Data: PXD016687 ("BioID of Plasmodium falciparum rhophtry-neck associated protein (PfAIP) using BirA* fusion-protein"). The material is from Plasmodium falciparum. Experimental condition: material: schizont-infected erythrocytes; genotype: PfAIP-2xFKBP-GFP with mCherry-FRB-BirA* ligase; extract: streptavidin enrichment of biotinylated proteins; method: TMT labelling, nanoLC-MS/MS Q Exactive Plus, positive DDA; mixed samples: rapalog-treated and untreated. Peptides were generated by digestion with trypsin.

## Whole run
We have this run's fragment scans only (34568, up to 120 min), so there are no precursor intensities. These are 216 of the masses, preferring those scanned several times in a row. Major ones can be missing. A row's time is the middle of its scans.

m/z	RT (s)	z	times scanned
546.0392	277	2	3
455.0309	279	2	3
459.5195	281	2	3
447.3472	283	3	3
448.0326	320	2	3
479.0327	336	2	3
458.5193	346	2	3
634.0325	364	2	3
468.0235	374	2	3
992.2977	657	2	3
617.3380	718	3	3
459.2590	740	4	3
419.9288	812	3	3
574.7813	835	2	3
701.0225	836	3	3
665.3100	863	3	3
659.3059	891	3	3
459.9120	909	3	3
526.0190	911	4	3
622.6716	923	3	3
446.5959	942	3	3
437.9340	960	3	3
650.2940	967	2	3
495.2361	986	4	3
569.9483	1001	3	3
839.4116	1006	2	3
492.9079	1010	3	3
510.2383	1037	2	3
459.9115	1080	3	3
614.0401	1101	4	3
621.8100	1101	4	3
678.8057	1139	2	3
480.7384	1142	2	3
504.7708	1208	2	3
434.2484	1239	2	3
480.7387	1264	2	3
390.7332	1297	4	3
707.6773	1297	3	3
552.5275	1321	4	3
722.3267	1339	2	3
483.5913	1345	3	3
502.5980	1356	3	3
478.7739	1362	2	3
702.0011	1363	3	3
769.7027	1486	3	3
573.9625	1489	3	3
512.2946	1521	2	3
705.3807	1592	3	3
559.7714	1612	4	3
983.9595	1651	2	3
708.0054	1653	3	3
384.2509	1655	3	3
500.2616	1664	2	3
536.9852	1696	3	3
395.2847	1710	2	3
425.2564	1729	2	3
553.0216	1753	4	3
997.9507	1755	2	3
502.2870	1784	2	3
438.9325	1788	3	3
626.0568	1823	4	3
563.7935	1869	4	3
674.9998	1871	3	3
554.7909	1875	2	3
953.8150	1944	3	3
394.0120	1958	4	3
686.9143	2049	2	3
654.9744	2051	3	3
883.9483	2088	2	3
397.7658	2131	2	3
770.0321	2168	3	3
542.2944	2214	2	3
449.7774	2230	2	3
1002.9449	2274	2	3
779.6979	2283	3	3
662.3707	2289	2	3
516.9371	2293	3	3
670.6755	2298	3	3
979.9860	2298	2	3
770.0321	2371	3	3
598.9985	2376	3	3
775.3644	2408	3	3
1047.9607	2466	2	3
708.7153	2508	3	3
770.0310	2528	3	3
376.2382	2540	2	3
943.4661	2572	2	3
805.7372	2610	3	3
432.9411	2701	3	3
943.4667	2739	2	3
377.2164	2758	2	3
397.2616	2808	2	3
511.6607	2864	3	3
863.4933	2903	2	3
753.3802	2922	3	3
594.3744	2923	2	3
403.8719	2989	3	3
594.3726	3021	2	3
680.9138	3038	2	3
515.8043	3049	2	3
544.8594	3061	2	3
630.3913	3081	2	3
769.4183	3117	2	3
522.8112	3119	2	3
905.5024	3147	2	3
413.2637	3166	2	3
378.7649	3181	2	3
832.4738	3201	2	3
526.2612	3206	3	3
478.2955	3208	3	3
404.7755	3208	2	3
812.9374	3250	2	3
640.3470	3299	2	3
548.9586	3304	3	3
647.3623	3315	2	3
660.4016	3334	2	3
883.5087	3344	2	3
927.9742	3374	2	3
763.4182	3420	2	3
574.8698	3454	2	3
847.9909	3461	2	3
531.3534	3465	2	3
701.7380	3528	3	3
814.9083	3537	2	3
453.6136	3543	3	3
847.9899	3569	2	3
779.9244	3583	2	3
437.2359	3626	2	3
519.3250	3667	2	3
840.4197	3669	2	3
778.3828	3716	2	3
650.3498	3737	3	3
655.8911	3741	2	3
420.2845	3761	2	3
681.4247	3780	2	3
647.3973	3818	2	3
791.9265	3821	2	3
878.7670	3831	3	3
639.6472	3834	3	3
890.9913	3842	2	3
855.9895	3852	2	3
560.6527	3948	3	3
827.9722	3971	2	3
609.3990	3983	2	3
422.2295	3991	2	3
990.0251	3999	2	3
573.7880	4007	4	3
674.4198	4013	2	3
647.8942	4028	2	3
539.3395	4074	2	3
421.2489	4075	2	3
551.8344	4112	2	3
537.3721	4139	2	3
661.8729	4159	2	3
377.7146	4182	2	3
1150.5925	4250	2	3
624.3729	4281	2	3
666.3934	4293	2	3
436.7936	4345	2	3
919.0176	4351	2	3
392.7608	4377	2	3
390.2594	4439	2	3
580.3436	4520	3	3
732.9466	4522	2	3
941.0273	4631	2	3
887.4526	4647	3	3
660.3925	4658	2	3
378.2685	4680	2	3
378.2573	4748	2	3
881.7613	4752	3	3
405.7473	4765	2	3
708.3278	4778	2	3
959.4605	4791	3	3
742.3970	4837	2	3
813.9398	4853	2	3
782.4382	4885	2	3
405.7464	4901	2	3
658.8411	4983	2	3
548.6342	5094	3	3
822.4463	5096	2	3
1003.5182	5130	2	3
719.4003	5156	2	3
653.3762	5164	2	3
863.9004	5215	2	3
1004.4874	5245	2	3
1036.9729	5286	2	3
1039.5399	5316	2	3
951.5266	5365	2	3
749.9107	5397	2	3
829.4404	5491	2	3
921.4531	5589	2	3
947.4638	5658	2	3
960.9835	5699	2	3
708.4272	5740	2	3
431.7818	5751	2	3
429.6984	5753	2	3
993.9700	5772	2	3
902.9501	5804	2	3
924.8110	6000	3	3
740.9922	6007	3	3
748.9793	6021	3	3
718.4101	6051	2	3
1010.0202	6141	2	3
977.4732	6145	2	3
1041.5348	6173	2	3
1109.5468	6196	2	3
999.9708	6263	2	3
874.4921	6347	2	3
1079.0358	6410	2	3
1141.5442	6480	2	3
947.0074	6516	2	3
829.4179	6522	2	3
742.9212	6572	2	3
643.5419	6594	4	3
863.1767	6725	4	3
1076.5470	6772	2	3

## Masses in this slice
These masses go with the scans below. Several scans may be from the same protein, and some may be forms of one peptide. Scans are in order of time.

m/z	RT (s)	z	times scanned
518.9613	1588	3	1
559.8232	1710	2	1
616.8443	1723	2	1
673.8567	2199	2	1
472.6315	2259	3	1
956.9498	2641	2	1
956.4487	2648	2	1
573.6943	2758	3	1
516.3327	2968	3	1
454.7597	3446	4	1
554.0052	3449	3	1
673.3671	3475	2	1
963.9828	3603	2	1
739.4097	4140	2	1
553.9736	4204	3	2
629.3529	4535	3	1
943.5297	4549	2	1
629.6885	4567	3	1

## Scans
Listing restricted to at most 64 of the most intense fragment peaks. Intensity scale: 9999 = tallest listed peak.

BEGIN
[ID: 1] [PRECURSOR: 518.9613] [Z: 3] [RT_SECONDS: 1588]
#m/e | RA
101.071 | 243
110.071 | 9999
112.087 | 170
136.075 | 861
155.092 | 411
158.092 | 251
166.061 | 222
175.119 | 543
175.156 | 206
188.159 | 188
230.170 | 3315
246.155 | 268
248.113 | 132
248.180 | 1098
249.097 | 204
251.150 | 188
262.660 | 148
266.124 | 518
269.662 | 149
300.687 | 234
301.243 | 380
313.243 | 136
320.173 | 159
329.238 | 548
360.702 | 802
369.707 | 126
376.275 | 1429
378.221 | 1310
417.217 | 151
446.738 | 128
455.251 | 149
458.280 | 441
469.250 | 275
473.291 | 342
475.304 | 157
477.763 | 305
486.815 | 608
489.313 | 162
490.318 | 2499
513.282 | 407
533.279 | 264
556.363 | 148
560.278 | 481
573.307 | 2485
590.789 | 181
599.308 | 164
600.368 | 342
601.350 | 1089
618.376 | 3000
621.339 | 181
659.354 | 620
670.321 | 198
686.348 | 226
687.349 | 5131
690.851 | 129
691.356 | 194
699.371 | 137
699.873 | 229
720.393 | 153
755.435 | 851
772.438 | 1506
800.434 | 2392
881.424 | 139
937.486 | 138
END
Best hit: [+229.1629]-VEDNIHQNK[+229.1629]
Assignment confidence: 0.99
From: ethanolamine kinase (PF3D7_1124600, Q8IIB7)
Peak annotations: 101.071 = imm. Q, 110.071 = imm. H, 230.170 = intact tag, 251.150 = internal-IH, 266.124 = internal-HQ, 301.243 = a1+, 329.238 = b1+, 369.707 = y4-NH3++, 376.275 = y1+, 378.221 = y4++, 458.280 = b2+, 469.250 = b6++, 473.291 = y2-NH3+, 490.318 = y2+, 513.282 = precursor-NH3+++, 533.279 = b7++, 573.307 = b3+, 600.368 = y3-H2O+, 601.350 = y3-NH3+, 618.376 = y3+, 659.354 = a4+, 670.321 = b4-NH3+, 687.349 = b4+, 755.435 = y4+, 772.438 = a5+, 800.434 = b5+, 937.486 = b6+

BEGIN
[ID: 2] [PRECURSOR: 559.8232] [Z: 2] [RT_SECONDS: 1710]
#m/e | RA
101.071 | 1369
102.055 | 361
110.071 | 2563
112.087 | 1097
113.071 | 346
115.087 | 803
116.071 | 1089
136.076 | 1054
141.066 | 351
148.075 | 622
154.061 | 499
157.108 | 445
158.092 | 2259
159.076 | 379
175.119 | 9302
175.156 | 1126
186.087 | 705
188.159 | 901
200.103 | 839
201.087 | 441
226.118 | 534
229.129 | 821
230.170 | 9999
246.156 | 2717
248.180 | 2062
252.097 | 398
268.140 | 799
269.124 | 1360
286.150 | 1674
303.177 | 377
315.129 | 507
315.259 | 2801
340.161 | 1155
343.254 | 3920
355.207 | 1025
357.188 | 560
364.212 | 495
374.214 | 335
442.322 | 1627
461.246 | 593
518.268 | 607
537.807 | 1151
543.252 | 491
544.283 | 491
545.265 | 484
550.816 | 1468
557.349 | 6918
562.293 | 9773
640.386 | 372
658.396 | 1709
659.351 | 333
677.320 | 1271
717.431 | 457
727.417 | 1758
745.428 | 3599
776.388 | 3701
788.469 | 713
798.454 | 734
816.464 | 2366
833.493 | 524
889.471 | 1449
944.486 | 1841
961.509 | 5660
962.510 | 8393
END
Best hit: [+229.1629]-IVDTSAQR
Assignment confidence: 0.99
From: 40S ribosomal protein S26 (PF3D7_0217800, O96258)
Peak annotations: 101.071 = imm. Q, 112.087 = imm. R-NH3, 141.066 = internal-SA-H2O, 157.108 = y1-H2O+, 158.092 = y1-NH3+, 159.076 = internal-SA, 175.119 = y1+, 200.103 = internal-AQ, 230.170 = intact tag, 286.150 = y2-NH3+, 303.177 = y2+, 315.259 = a1+, 343.254 = b1+, 357.188 = y3-NH3+, 374.214 = y3+, 442.322 = b2+, 461.246 = y4+, 544.283 = y5-H2O+, 545.265 = y5-NH3+, 550.816 = precursor-H2O++, 557.349 = b3+, 562.293 = y5+, 640.386 = b4-H2O+, 658.396 = b4+, 677.320 = y6+, 717.431 = a5+, 727.417 = b5-H2O+, 745.428 = b5+, 776.388 = y7+, 788.469 = a6+, 798.454 = b6-H2O+, 816.464 = b6+

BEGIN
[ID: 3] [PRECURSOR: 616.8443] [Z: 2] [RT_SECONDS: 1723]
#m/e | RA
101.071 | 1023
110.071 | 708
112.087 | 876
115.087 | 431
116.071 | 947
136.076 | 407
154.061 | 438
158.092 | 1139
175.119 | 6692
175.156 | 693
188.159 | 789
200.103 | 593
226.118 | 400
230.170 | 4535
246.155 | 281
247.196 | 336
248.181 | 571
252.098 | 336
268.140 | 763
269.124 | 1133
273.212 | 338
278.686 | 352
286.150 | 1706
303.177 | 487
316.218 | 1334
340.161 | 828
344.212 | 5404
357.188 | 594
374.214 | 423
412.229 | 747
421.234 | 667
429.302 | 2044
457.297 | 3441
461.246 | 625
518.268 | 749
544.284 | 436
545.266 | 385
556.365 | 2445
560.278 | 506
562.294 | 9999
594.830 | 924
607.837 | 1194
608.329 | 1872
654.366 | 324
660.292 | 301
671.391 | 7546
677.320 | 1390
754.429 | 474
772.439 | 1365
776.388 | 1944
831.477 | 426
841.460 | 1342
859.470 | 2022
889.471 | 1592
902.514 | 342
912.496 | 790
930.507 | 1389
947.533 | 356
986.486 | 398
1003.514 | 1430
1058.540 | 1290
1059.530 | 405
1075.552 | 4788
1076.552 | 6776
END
Relative to scan 2, this peptide measures about 114.04 Da heavier. Recurring here: that scan's y1+, y2+, y3+, y4+, y5+, y6+ and y7+. Moved by the same mass: scan 2's b1+ to 457.297 (b2+ here), b2+ to 556.365 (b3+ here), b3+ to 671.391 (b4+ here), b4+ to 772.439 (b5+ here), b5+ to 859.470 (b6+ here).
Best hit: [+229.1629]-NIVDTSAQR
Assignment confidence: 0.99
From: 40S ribosomal protein S26 (PF3D7_0217800, O96258)
Peak annotations: 101.071 = imm. Q, 112.087 = imm. R-NH3, 158.092 = y1-NH3+, 175.119 = y1+, 200.103 = internal-AQ, 230.170 = intact tag, 286.150 = y2-NH3+, 303.177 = y2+, 316.218 = a1+, 344.212 = b1+, 357.188 = y3-NH3+, 374.214 = y3+, 429.302 = a2+, 457.297 = b2+, 461.246 = y4+, 544.284 = y5-H2O+, 545.266 = y5-NH3+, 556.365 = b3+, 562.294 = y5+, 607.837 = precursor-H2O++, 608.329 = precursor-NH3++, 654.366 = b4-NH3+, 660.292 = y6-NH3+, 671.391 = b4+, 677.320 = y6+, 754.429 = b5-H2O+, 772.439 = b5+, 776.388 = y7+, 831.477 = a6+, 841.460 = b6-H2O+, 859.470 = b6+, 889.471 = y8+, 902.514 = a7+, 912.496 = b7-H2O+, 930.507 = b7+

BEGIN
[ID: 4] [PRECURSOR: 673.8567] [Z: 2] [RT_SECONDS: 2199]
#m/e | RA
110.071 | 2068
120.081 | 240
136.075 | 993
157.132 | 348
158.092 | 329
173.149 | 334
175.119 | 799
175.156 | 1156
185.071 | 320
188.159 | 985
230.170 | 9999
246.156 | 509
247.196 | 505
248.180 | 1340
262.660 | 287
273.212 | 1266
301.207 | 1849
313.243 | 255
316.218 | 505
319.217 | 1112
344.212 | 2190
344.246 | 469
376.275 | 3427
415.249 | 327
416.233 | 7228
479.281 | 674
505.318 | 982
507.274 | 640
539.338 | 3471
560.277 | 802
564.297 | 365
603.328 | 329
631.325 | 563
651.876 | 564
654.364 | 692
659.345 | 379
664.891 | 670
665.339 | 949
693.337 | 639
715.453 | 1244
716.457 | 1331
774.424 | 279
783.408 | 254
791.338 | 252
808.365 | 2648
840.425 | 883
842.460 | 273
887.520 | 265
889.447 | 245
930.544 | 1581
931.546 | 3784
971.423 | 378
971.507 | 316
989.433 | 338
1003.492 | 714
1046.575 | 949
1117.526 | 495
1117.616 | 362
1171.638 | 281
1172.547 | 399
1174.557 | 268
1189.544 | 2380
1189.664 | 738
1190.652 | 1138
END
Best hit: [+229.1629]-NYGEDYK[+229.1629]
Assignment confidence: 0.99
From: MORN repeat protein, putative (PF3D7_1461400, Q8IKL8)
Peak annotations: 136.075 = imm. Y, 230.170 = intact tag, 316.218 = a1+, 344.212 = b1+, 376.275 = y1+, 479.281 = a2+, 507.274 = b2+, 539.338 = y2+, 564.297 = b3+, 654.364 = y3+, 665.339 = precursor-NH3++, 693.337 = b4+, 783.408 = y4+, 791.338 = b5-NH3+, 808.365 = b5+, 840.425 = y5+, 971.423 = b6+, 1003.492 = y6+

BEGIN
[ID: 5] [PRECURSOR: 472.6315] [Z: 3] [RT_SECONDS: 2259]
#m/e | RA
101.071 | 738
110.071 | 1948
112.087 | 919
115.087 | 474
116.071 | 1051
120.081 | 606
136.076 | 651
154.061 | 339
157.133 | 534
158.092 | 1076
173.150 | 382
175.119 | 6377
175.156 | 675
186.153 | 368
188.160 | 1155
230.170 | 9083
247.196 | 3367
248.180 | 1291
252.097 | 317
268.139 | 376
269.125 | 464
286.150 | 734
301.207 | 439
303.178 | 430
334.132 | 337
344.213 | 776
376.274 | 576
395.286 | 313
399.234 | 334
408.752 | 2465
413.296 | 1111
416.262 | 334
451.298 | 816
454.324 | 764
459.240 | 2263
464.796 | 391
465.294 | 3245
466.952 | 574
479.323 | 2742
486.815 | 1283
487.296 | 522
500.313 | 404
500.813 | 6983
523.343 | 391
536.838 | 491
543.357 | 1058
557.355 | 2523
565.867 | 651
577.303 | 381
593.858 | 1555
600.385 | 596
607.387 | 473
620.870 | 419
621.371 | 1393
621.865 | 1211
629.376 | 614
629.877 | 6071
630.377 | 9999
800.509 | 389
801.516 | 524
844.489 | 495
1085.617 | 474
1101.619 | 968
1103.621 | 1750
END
Best hit: [+229.1629]-NDK[+229.1629]LALQR
Assignment confidence: 0.99
From: Heat shock protein hsp70 homologue Pfhsp70-3 (pfhsp70-3, Q9GUX1)
Peak annotations: 101.071 = imm. Q, 112.087 = imm. R-NH3, 158.092 = y1-NH3+, 175.119 = y1+, 230.170 = intact tag, 286.150 = y2-NH3+, 303.178 = y2+, 344.213 = b1+, 399.234 = y3-NH3+, 408.752 = b3++, 416.262 = y3+, 459.240 = b2+, 465.294 = b4++, 466.952 = precursor-NH3+++, 479.323 = y6++, 487.296 = y4+, 500.813 = b5++, 536.838 = y7++, 557.355 = b6++, 600.385 = y5+

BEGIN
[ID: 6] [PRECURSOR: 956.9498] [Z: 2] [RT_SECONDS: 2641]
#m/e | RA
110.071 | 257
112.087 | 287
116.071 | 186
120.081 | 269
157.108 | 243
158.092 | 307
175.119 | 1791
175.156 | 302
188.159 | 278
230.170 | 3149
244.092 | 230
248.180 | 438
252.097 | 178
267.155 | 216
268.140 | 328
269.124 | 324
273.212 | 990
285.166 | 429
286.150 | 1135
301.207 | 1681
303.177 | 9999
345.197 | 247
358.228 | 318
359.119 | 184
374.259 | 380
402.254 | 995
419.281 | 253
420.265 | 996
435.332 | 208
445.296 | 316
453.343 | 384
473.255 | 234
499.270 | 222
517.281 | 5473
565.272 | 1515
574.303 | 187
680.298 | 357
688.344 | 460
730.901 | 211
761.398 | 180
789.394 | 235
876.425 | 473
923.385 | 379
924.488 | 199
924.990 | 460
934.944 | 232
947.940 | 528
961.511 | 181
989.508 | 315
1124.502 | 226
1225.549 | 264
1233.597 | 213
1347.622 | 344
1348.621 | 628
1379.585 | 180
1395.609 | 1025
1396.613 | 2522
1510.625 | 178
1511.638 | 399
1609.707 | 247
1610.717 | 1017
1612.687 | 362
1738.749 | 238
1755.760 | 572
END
Best hit: [+229.1629]-ATN[+0.9840]GNTSLGGEDFDQR via the M+1 peak
Assignment confidence: 0.90
From: Heat shock protein hsp70 homologue Pfhsp70-3 (pfhsp70-3, Q9GUX1)
Peak annotations: 112.087 = imm. R-NH3, 120.081 = imm. F, 157.108 = y1-H2O+, 158.092 = y1-NH3+, 175.119 = y1+, 230.170 = intact tag, 244.092 = internal-DQ, 273.212 = a1+, 285.166 = y2-H2O+, 286.150 = y2-NH3+, 301.207 = b1+, 303.177 = y2+, 359.119 = internal-GGED, 374.259 = a2+, 402.254 = b2+, 499.270 = b3-H2O+, 517.281 = b3+, 565.272 = y4+, 574.303 = b4+, 680.298 = y5+, 688.344 = b5+, 761.398 = a6+, 789.394 = b6+, 876.425 = b7+, 923.385 = y8+, 947.940 = precursor-NH3++, 961.511 = a8+, 989.508 = b8+, 1347.622 = b12+, 1348.621 = b12+ iso1, 1395.609 = y13+, 1396.613 = y13+ iso1, 1510.625 = y14+, 1511.638 = y14+ iso1, 1609.707 = b14+, 1610.717 = b14+ iso1

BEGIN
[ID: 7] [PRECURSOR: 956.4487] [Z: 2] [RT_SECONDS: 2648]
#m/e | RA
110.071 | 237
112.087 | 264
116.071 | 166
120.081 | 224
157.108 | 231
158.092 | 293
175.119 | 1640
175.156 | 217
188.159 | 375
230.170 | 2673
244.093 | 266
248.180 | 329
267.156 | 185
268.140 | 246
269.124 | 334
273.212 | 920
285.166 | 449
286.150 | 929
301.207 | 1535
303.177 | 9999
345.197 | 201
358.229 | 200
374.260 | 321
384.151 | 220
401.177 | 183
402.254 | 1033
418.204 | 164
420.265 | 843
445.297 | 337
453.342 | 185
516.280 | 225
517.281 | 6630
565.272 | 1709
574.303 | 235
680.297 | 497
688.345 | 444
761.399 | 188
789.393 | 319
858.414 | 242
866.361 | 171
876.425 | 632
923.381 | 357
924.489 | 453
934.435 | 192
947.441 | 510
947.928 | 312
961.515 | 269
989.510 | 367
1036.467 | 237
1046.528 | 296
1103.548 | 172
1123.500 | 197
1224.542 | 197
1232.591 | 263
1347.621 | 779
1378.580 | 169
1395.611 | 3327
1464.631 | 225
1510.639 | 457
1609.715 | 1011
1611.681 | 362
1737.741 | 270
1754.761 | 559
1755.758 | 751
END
Best hit: [+229.1629]-ATN[+0.9840]GNTSLGGEDFDQR
Assignment confidence: 0.99
From: Heat shock protein hsp70 homologue Pfhsp70-3 (pfhsp70-3, Q9GUX1)
Peak annotations: 112.087 = imm. R-NH3, 120.081 = imm. F, 157.108 = y1-H2O+, 158.092 = y1-NH3+, 175.119 = y1+, 230.170 = intact tag, 244.093 = internal-DQ, 273.212 = a1+, 285.166 = y2-H2O+, 286.150 = y2-NH3+, 301.207 = b1+, 303.177 = y2+, 374.260 = a2+, 401.177 = y3-NH3+, 402.254 = b2+, 418.204 = y3+, 517.281 = b3+, 565.272 = y4+, 574.303 = b4+, 680.297 = y5+, 688.345 = b5+, 761.399 = a6+, 789.393 = b6+, 858.414 = b7-H2O+, 866.361 = y7+, 876.425 = b7+, 923.381 = y8+, 947.441 = precursor-H2O++, 947.928 = precursor-NH3++, 961.515 = a8+, 989.510 = b8+, 1036.467 = y9+, 1046.528 = b9+, 1103.548 = b10+, 1123.500 = y10+, 1224.542 = y11+, 1232.591 = b11+, 1347.621 = b12+, 1378.580 = y13-NH3+, 1395.611 = y13+, 1510.639 = y14+, 1609.715 = b14+, 1611.681 = y15+

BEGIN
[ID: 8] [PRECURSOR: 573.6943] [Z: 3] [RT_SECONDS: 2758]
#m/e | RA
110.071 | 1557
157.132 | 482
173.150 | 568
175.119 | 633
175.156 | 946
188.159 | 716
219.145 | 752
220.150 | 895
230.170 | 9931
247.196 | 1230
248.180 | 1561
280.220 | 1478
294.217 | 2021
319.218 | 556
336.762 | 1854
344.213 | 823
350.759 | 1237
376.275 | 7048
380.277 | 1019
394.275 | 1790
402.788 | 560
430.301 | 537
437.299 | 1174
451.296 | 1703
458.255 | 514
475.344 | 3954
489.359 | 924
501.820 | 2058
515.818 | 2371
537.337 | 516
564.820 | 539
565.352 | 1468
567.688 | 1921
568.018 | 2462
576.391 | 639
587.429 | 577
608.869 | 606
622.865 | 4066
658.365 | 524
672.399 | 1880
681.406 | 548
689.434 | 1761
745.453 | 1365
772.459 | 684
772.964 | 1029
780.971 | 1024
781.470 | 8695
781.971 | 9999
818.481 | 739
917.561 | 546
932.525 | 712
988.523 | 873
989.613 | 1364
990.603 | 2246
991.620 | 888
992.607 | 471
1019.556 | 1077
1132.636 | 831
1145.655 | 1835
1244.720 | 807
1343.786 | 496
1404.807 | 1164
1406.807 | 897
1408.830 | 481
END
Best hit: [+229.1629]-K[+229.1629]LSNEDVVK[+229.1629]
Assignment confidence: 0.99
From: Uncharacterized protein (PF3D7_0204200, Q8I665)
Peak annotations: 230.170 = intact tag, 294.217 = b1++, 350.759 = b2++, 376.275 = y1+, 394.275 = b3++, 451.296 = b4++, 458.255 = y6-NH3++, 475.344 = y2+, 515.818 = b5++, 564.820 = b6-NH3++, 567.688 = precursor-H2O+++, 568.018 = precursor-NH3+++, 587.429 = b1+, 622.865 = b7++, 672.399 = b8++, 689.434 = y4+, 818.481 = y5+, 932.525 = y6+, 1019.556 = y7+, 1132.636 = y8+, 1145.655 = b6+, 1244.720 = b7+, 1343.786 = b8+

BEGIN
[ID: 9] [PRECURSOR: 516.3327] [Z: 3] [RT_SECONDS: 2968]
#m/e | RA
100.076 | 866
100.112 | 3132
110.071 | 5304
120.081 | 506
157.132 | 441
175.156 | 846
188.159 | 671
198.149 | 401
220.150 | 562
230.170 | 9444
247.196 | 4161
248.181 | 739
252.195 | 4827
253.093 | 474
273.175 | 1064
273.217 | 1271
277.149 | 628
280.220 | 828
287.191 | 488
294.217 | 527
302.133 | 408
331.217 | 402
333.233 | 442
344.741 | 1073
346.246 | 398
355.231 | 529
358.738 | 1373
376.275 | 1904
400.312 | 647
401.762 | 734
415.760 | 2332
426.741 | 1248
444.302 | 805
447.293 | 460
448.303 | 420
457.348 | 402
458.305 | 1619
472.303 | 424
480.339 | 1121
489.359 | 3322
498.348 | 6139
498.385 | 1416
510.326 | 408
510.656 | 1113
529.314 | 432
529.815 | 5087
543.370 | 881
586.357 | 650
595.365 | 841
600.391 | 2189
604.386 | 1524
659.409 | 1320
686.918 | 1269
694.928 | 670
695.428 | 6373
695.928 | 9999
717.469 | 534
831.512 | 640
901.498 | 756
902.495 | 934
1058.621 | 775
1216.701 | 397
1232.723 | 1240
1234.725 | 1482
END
Best hit: [+229.1629]-K[+229.1629]ENIDLK[+229.1629]
Assignment confidence: 0.99
From: Heat shock protein hsp70 homologue Pfhsp70-3 (pfhsp70-3, Q9GUX1)
Peak annotations: 230.170 = intact tag, 294.217 = b1++, 358.738 = b2++, 376.275 = y1+, 415.760 = b3++, 472.303 = b4++, 489.359 = y2+, 510.326 = precursor-H2O+++, 510.656 = precursor-NH3+++, 529.815 = b5++, 586.357 = b6++, 604.386 = y3+, 717.469 = y4+, 831.512 = y5+, 1058.621 = b5+

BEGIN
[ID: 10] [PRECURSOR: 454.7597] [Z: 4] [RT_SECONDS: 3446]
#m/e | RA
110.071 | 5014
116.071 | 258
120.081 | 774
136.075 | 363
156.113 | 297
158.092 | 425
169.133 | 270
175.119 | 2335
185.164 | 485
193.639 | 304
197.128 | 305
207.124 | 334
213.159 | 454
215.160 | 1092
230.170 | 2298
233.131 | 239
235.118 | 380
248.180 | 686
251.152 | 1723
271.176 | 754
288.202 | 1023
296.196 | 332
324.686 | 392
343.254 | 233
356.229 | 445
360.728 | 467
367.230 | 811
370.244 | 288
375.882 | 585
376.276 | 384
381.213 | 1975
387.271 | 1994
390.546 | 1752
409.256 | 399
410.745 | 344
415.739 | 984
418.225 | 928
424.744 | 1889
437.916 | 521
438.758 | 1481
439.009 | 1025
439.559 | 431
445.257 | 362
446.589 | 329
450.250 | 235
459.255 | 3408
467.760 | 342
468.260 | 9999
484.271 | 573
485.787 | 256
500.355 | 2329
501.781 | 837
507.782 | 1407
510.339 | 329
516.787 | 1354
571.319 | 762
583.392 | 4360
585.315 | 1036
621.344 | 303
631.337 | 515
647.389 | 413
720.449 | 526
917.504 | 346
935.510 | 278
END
Best hit: [+229.1629]-RDFISSPHM[+15.9949]IVIR
Assignment confidence: 0.99
From: protein-synthesizing GTPase (PF3D7_1410600, Q8ILY9)
Peak annotations: 110.071 = imm. H, 120.081 = imm. F, 158.092 = y1-NH3+, 175.119 = y1+, 185.164 = internal-IV-CO, 193.639 = b1++, 207.124 = internal-PH-CO, 213.159 = internal-IV, 230.170 = intact tag, 235.118 = internal-PH, 251.152 = b2++, 271.176 = y2-NH3+, 288.202 = y2+, 324.686 = b3++, 370.244 = y3-NH3+, 387.271 = y3+, 390.546 = b8+++, 415.739 = b5-H2O++, 424.744 = b5++, 438.758 = precursor-CH4SO++++, 439.009 = precursor-CH4SO++++ iso1, 439.559 = b9+++, 450.250 = precursor-H2O++++, 459.255 = b6-H2O++, 468.260 = b6++, 484.271 = b2-NH3+, 500.355 = y4+, 507.782 = b7-H2O++, 516.787 = b7++, 583.392 = y5-CH4SO+, 585.315 = b8++, 631.337 = b3-NH3+, 647.389 = y5+, 720.449 = y6-CH4SO+, 917.504 = b6-H2O+, 935.510 = b6+

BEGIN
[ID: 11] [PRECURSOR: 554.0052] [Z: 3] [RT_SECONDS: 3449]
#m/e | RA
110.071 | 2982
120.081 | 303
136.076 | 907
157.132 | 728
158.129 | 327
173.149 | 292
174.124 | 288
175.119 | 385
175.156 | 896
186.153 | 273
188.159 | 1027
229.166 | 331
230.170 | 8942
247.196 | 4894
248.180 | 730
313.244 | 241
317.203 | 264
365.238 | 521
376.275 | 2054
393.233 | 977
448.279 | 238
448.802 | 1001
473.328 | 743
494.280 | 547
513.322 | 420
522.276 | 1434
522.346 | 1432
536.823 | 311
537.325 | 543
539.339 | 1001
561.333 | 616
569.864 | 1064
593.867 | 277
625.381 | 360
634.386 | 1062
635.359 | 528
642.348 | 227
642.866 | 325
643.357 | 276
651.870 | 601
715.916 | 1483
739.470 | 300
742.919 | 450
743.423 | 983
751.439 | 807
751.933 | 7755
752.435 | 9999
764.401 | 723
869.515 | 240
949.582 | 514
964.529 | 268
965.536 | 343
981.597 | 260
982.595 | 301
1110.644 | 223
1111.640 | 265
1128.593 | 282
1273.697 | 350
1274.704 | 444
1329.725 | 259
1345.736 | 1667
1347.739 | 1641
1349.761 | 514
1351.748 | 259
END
Best hit: [+229.1629]-YEIEK[+229.1629]YK[+229.1629]
Assignment confidence: 0.95
From: Uncharacterized protein (PF3D7_0204200, Q8I665)
Peak annotations: 136.076 = imm. Y, 230.170 = intact tag, 365.238 = a1+, 376.275 = y1+, 393.233 = b1+, 448.802 = y3++, 494.280 = a2+, 513.322 = y4++, 522.276 = b2+, 539.339 = y2+, 561.333 = b5++, 569.864 = y5++, 625.381 = y6-H2O++, 634.386 = y6++, 635.359 = b3+, 642.866 = b6++, 764.401 = b4+

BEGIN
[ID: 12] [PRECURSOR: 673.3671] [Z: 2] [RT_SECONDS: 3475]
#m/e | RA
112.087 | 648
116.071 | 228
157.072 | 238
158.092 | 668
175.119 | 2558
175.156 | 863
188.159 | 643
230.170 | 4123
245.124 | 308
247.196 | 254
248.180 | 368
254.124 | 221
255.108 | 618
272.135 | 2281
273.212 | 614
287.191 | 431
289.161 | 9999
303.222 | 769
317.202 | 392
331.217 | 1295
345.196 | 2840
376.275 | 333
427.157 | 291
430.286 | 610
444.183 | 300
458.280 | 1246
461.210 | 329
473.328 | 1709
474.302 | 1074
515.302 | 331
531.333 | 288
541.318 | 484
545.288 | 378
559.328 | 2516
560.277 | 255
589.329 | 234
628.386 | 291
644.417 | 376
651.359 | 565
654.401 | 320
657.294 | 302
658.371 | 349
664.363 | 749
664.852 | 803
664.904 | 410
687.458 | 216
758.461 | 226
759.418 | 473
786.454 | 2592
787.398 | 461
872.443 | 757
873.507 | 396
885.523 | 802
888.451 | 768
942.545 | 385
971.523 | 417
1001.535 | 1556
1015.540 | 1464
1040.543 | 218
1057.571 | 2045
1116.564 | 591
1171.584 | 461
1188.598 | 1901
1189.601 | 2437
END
Best hit: [+229.1629]-DLTINVGDNR
Assignment confidence: 0.99
From: ethanolamine kinase (PF3D7_1124600, Q8IIB7)
Peak annotations: 112.087 = imm. R-NH3, 158.092 = y1-NH3+, 175.119 = y1+, 230.170 = intact tag, 272.135 = y2-NH3+, 289.161 = y2+, 317.202 = a1+, 345.196 = b1+, 430.286 = a2+, 444.183 = y4-NH3+, 458.280 = b2+, 461.210 = y4+, 531.333 = a3+, 541.318 = b3-H2O+, 559.328 = b3+, 560.277 = y5+, 654.401 = b4-H2O+, 657.294 = y6-NH3+, 664.363 = precursor-H2O++, 664.852 = precursor-NH3++, 758.461 = a5+, 786.454 = b5+, 787.398 = y7+, 885.523 = b6+, 888.451 = y8+, 942.545 = b7+, 1001.535 = y9+, 1040.543 = b8-NH3+, 1057.571 = b8+

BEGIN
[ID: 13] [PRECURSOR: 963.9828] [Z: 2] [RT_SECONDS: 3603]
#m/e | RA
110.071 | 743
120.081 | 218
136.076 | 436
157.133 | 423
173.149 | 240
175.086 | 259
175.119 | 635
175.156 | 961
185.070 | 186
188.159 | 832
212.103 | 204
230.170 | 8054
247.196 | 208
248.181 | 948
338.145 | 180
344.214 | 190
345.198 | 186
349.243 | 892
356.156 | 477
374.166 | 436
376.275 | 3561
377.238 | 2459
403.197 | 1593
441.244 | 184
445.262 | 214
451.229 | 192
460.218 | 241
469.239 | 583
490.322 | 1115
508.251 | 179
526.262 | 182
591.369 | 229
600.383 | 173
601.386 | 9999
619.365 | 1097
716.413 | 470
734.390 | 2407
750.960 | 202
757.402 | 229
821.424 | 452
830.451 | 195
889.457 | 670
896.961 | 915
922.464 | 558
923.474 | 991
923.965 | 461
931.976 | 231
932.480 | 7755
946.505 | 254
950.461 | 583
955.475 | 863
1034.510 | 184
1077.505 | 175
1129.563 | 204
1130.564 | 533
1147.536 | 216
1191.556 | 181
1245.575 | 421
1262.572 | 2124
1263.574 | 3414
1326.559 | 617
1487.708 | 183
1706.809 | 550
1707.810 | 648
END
Best hit: [+229.1629]-FLEDSEM[+15.9949]NDPQK[+229.1629]
Assignment confidence: 0.99
From: Uncharacterized protein (PF3D7_0204200, Q8I665)
Peak annotations: 120.081 = imm. F, 230.170 = intact tag, 349.243 = a1+, 376.275 = y1+, 377.238 = b1+, 490.322 = b2+, 591.369 = a3+, 601.386 = y3+, 619.365 = b3+, 716.413 = y4+, 734.390 = b4+, 821.424 = b5+, 830.451 = y5+, 931.976 = precursor-CH4SO++, 950.461 = b6+, 1129.563 = y8-CH4SO+, 1262.572 = b9-CH4SO+, 1326.559 = b9+

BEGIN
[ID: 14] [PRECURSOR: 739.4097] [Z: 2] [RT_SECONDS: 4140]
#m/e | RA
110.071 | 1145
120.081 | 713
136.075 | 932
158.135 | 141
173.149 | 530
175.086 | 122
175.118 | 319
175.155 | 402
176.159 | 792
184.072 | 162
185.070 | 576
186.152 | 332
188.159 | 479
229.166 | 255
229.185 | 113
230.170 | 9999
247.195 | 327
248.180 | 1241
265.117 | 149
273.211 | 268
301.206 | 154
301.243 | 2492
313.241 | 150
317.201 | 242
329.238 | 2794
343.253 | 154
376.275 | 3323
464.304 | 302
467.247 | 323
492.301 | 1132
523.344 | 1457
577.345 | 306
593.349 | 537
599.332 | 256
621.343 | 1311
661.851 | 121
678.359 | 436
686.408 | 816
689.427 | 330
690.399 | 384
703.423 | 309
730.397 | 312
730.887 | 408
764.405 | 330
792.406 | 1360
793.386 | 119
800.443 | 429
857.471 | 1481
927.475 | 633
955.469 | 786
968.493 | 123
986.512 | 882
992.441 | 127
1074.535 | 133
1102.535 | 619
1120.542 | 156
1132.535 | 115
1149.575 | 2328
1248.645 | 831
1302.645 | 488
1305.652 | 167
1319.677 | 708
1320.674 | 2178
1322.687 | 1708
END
Best hit: [+229.1629]-VYEGNYFK[+229.1629]
Assignment confidence: 0.99
From: MORN repeat protein, putative (PF3D7_1461400, Q8IKL8)
Peak annotations: 120.081 = imm. F, 136.075 = imm. Y, 230.170 = intact tag, 301.243 = a1+, 329.238 = b1+, 376.275 = y1+, 464.304 = a2+, 492.301 = b2+, 523.344 = y2+, 593.349 = a3+, 621.343 = b3+, 678.359 = b4+, 686.408 = y3+, 730.397 = precursor-H2O++, 730.887 = precursor-NH3++, 792.406 = b5+, 800.443 = y4+, 857.471 = y5+, 927.475 = a6+, 955.469 = b6+, 968.493 = y6-H2O+, 986.512 = y6+, 1102.535 = b7+, 1149.575 = y7+

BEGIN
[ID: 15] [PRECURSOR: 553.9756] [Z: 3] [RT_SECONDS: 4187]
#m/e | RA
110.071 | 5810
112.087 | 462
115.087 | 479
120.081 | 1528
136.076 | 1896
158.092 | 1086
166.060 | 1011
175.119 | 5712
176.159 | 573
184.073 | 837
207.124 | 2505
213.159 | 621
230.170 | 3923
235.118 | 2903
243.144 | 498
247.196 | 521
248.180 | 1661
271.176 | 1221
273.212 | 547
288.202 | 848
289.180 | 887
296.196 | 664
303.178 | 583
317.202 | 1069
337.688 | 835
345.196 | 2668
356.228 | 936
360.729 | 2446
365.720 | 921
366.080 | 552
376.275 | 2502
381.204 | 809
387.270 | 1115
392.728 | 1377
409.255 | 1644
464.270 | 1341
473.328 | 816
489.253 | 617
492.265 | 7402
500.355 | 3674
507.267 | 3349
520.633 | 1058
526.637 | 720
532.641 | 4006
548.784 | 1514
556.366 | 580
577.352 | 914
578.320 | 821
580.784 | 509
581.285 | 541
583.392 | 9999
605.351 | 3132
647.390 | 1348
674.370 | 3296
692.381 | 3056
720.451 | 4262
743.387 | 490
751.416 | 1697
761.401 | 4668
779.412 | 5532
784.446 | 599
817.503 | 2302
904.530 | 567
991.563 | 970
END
Relative to scan 10, this peptide measures about 156.10 Da lighter. The peaks in common include scan 10's y1+, y2+, y3+, y4+ and y5+. Moved by the same mass, divided by the ion's charge: that scan's b6+ to 779.412 (b5+ here), b8++ to 507.267 (b7++ here).
Best hit: [+229.1629]-DFISSPHM[+15.9949]IVIR
Assignment confidence: 0.99
From: protein-synthesizing GTPase (PF3D7_1410600, Q8ILY9)
Peak annotations: 110.071 = imm. H, 112.087 = imm. R-NH3, 120.081 = imm. F, 158.092 = y1-NH3+, 175.119 = y1+, 207.124 = internal-PH-CO, 213.159 = internal-IV, 230.170 = intact tag, 235.118 = internal-PH, 271.176 = y2-NH3+, 288.202 = y2+, 317.202 = a1+, 345.196 = b1+, 360.729 = y6-CH4SO++, 387.270 = y3+, 392.728 = y6++, 464.270 = a2+, 492.265 = b2+, 500.355 = y4+, 507.267 = b7++, 532.641 = precursor-CH4SO+++, 577.352 = a3+, 580.784 = b8++, 581.285 = b8++ iso1, 583.392 = y5-CH4SO+, 605.351 = b3+, 647.390 = y5+, 674.370 = b4-H2O+, 692.381 = b4+, 720.451 = y6-CH4SO+, 751.416 = a5+, 761.401 = b5-H2O+, 779.412 = b5+, 784.446 = y6+, 817.503 = y7-CH4SO+, 904.530 = y8-CH4SO+, 991.563 = y9-CH4SO+

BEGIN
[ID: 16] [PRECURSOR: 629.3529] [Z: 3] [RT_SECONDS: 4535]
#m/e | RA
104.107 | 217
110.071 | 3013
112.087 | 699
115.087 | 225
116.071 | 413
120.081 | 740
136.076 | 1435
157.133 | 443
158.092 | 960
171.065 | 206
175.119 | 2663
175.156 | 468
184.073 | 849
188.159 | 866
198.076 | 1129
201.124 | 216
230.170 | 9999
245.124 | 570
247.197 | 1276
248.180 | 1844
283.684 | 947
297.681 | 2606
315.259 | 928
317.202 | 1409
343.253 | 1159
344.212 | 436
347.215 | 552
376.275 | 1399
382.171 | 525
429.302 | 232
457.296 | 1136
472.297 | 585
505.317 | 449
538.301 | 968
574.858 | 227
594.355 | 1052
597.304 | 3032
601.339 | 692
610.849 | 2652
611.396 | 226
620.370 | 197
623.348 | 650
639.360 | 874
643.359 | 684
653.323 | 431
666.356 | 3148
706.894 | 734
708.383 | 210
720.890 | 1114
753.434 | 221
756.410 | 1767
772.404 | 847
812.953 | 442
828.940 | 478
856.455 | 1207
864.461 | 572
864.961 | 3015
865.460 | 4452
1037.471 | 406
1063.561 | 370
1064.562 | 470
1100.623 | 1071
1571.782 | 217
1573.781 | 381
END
Best hit: [+229.1629]-IEEFK[+229.1629]DGYALSR
Assignment confidence: 0.99
From: ethanolamine kinase (PF3D7_1124600, Q8IIB7)
Peak annotations: 112.087 = imm. R-NH3, 120.081 = imm. F, 136.076 = imm. Y, 158.092 = y1-NH3+, 175.119 = y1+, 230.170 = intact tag, 245.124 = y2-NH3+, 315.259 = a1+, 343.253 = b1+, 472.297 = b2+, 601.339 = b3+, 610.849 = b6++, 623.348 = precursor-H2O+++, 639.360 = b7++, 643.359 = y9++, 666.356 = y6+, 720.890 = b8++, 756.410 = b9++, 772.404 = y11++, 812.953 = b10++

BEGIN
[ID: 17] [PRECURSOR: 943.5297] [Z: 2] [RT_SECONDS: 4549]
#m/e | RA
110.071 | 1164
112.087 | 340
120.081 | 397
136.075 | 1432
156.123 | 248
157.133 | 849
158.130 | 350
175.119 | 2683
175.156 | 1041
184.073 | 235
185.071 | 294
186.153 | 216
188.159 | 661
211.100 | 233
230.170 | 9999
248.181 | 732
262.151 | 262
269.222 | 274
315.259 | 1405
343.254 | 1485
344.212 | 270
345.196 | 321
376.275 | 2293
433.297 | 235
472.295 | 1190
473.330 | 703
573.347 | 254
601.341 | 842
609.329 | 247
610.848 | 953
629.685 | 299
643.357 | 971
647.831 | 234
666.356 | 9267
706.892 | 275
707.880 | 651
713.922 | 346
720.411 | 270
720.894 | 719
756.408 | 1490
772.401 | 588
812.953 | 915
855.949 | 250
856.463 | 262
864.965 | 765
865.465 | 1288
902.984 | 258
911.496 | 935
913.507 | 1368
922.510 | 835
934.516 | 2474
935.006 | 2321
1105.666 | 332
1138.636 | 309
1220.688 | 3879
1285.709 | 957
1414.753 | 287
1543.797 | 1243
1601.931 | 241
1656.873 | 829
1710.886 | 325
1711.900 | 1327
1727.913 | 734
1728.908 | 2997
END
Same neutral mass as scan 16, in a different charge state and at about the same time. Shared peaks include scan 16's b6++, b8++, b9++, b10++, y1+, y6+, y9++ and y11++.
Best hit: [+229.1629]-IEEFK[+229.1629]DGYALSR
Assignment confidence: 0.99
From: ethanolamine kinase (PF3D7_1124600, Q8IIB7)
Peak annotations: 112.087 = imm. R-NH3, 120.081 = imm. F, 136.075 = imm. Y, 175.119 = y1+, 230.170 = intact tag, 262.151 = y2+, 315.259 = a1+, 343.254 = b1+, 472.295 = b2+, 573.347 = a3+, 601.341 = b3+, 609.329 = y5+, 610.848 = b6++, 643.357 = y9++, 666.356 = y6+, 707.880 = y10++, 720.894 = b8++, 756.408 = b9++, 772.401 = y11++, 812.953 = b10++, 856.463 = b11++, 934.516 = precursor-H2O++, 935.006 = precursor-NH3++, 1105.666 = b5+, 1138.636 = y8+, 1220.688 = b6+, 1285.709 = y9+, 1414.753 = y10+, 1543.797 = y11+

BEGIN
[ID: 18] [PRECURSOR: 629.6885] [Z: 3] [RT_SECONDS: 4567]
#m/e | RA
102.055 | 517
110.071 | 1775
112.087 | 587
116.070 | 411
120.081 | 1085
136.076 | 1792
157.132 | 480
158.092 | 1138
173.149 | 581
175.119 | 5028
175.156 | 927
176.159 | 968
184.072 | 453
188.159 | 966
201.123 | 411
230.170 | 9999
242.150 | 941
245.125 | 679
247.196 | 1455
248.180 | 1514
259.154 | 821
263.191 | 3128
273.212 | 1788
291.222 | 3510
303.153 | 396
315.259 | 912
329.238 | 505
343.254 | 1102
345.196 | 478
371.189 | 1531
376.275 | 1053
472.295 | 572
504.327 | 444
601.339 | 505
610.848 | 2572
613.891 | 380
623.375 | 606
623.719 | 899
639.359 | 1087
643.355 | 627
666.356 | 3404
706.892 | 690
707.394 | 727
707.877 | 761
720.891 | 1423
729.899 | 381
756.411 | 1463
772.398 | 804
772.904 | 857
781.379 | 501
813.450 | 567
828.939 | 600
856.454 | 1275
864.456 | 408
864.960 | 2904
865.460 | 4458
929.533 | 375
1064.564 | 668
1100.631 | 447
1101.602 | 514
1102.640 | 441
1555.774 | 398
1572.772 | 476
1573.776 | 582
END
Best hit: [+229.1629]-IEEFK[+229.1629]DGYALSR via the M+1 peak
Assignment confidence: 0.99
From: ethanolamine kinase (PF3D7_1124600, Q8IIB7)
Peak annotations: 102.055 = imm. E, 112.087 = imm. R-NH3, 120.081 = imm. F, 136.076 = imm. Y, 158.092 = y1-NH3+, 175.119 = y1+, 230.170 = intact tag, 245.125 = y2-NH3+, 315.259 = a1+, 343.254 = b1+, 472.295 = b2+, 601.339 = b3+, 610.848 = b6++, 639.359 = b7++, 643.355 = y9++, 666.356 = y6+, 707.877 = y10++, 720.891 = b8++, 756.411 = b9++, 772.398 = y11++, 772.904 = y11++ iso1, 781.379 = y7+

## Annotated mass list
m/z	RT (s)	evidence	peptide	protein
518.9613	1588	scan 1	[+229.1629]-VEDNIHQNK[+229.1629]	ethanolamine kinase (Q8IIB7)
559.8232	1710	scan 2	[+229.1629]-IVDTSAQR	40S ribosomal protein S26 (O96258)
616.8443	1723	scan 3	[+229.1629]-NIVDTSAQR	40S ribosomal protein S26 (O96258)
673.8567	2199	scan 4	[+229.1629]-NYGEDYK[+229.1629]	MORN repeat protein, putative (Q8IKL8)
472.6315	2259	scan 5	[+229.1629]-NDK[+229.1629]LALQR	pfhsp70-3
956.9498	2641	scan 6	[+229.1629]-ATN[+0.9840]GNTSLGGEDFDQR via the M+1 peak	pfhsp70-3
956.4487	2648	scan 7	[+229.1629]-ATN[+0.9840]GNTSLGGEDFDQR	pfhsp70-3
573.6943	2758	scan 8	[+229.1629]-K[+229.1629]LSNEDVVK[+229.1629]	Uncharacterized protein (Q8I665)
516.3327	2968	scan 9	[+229.1629]-K[+229.1629]ENIDLK[+229.1629]	pfhsp70-3
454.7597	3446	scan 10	[+229.1629]-RDFISSPHM[+15.9949]IVIR	protein-synthesizing GTPase (Q8ILY9)
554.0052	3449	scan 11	[+229.1629]-YEIEK[+229.1629]YK[+229.1629]	Uncharacterized protein (Q8I665)
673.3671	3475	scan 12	[+229.1629]-DLTINVGDNR	ethanolamine kinase (Q8IIB7)
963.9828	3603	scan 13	[+229.1629]-FLEDSEM[+15.9949]NDPQK[+229.1629]	Uncharacterized protein (Q8I665)
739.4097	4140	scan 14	[+229.1629]-VYEGNYFK[+229.1629]	MORN repeat protein, putative (Q8IKL8)
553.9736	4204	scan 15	[+229.1629]-DFISSPHM[+15.9949]IVIR	protein-synthesizing GTPase (Q8ILY9)
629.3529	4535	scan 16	[+229.1629]-IEEFK[+229.1629]DGYALSR	ethanolamine kinase (Q8IIB7)
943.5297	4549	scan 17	[+229.1629]-IEEFK[+229.1629]DGYALSR	ethanolamine kinase (Q8IIB7)
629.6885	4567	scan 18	[+229.1629]-IEEFK[+229.1629]DGYALSR via the M+1 peak	ethanolamine kinase (Q8IIB7)

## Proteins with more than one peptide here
- Scans 1, 12, 16, 17 and 18: 3 peptides of ethanolamine kinase (PF3D7_1124600, Q8IIB7). These scans cover residues 55-64, 126-134 and 178-189 of its 423 residues.
- Scans 2 and 3: 2 peptides of 40S ribosomal protein S26 (PF3D7_0217800, O96258). These scans cover residues 43-51 of its 107 residues.
- Scans 4 and 14: 2 peptides of MORN repeat protein, putative (PF3D7_1461400, Q8IKL8). These scans cover residues 206-220 of its 322 residues.
- Scans 5, 6, 7 and 9: 3 peptides of Heat shock protein hsp70 homologue Pfhsp70-3 (pfhsp70-3, Q9GUX1). These scans cover residues 239-254 and 266-280 of its 648 residues.
- Scans 8, 11 and 13: 3 peptides of Uncharacterized protein (PF3D7_0204200, Q8I665). These scans cover residues 58-64, 113-124 and 129-137 of its 276 residues.
- Scans 10 and 15: 2 peptides of protein-synthesizing GTPase (PF3D7_1410600, Q8ILY9). These scans cover residues 242-254 of its 465 residues.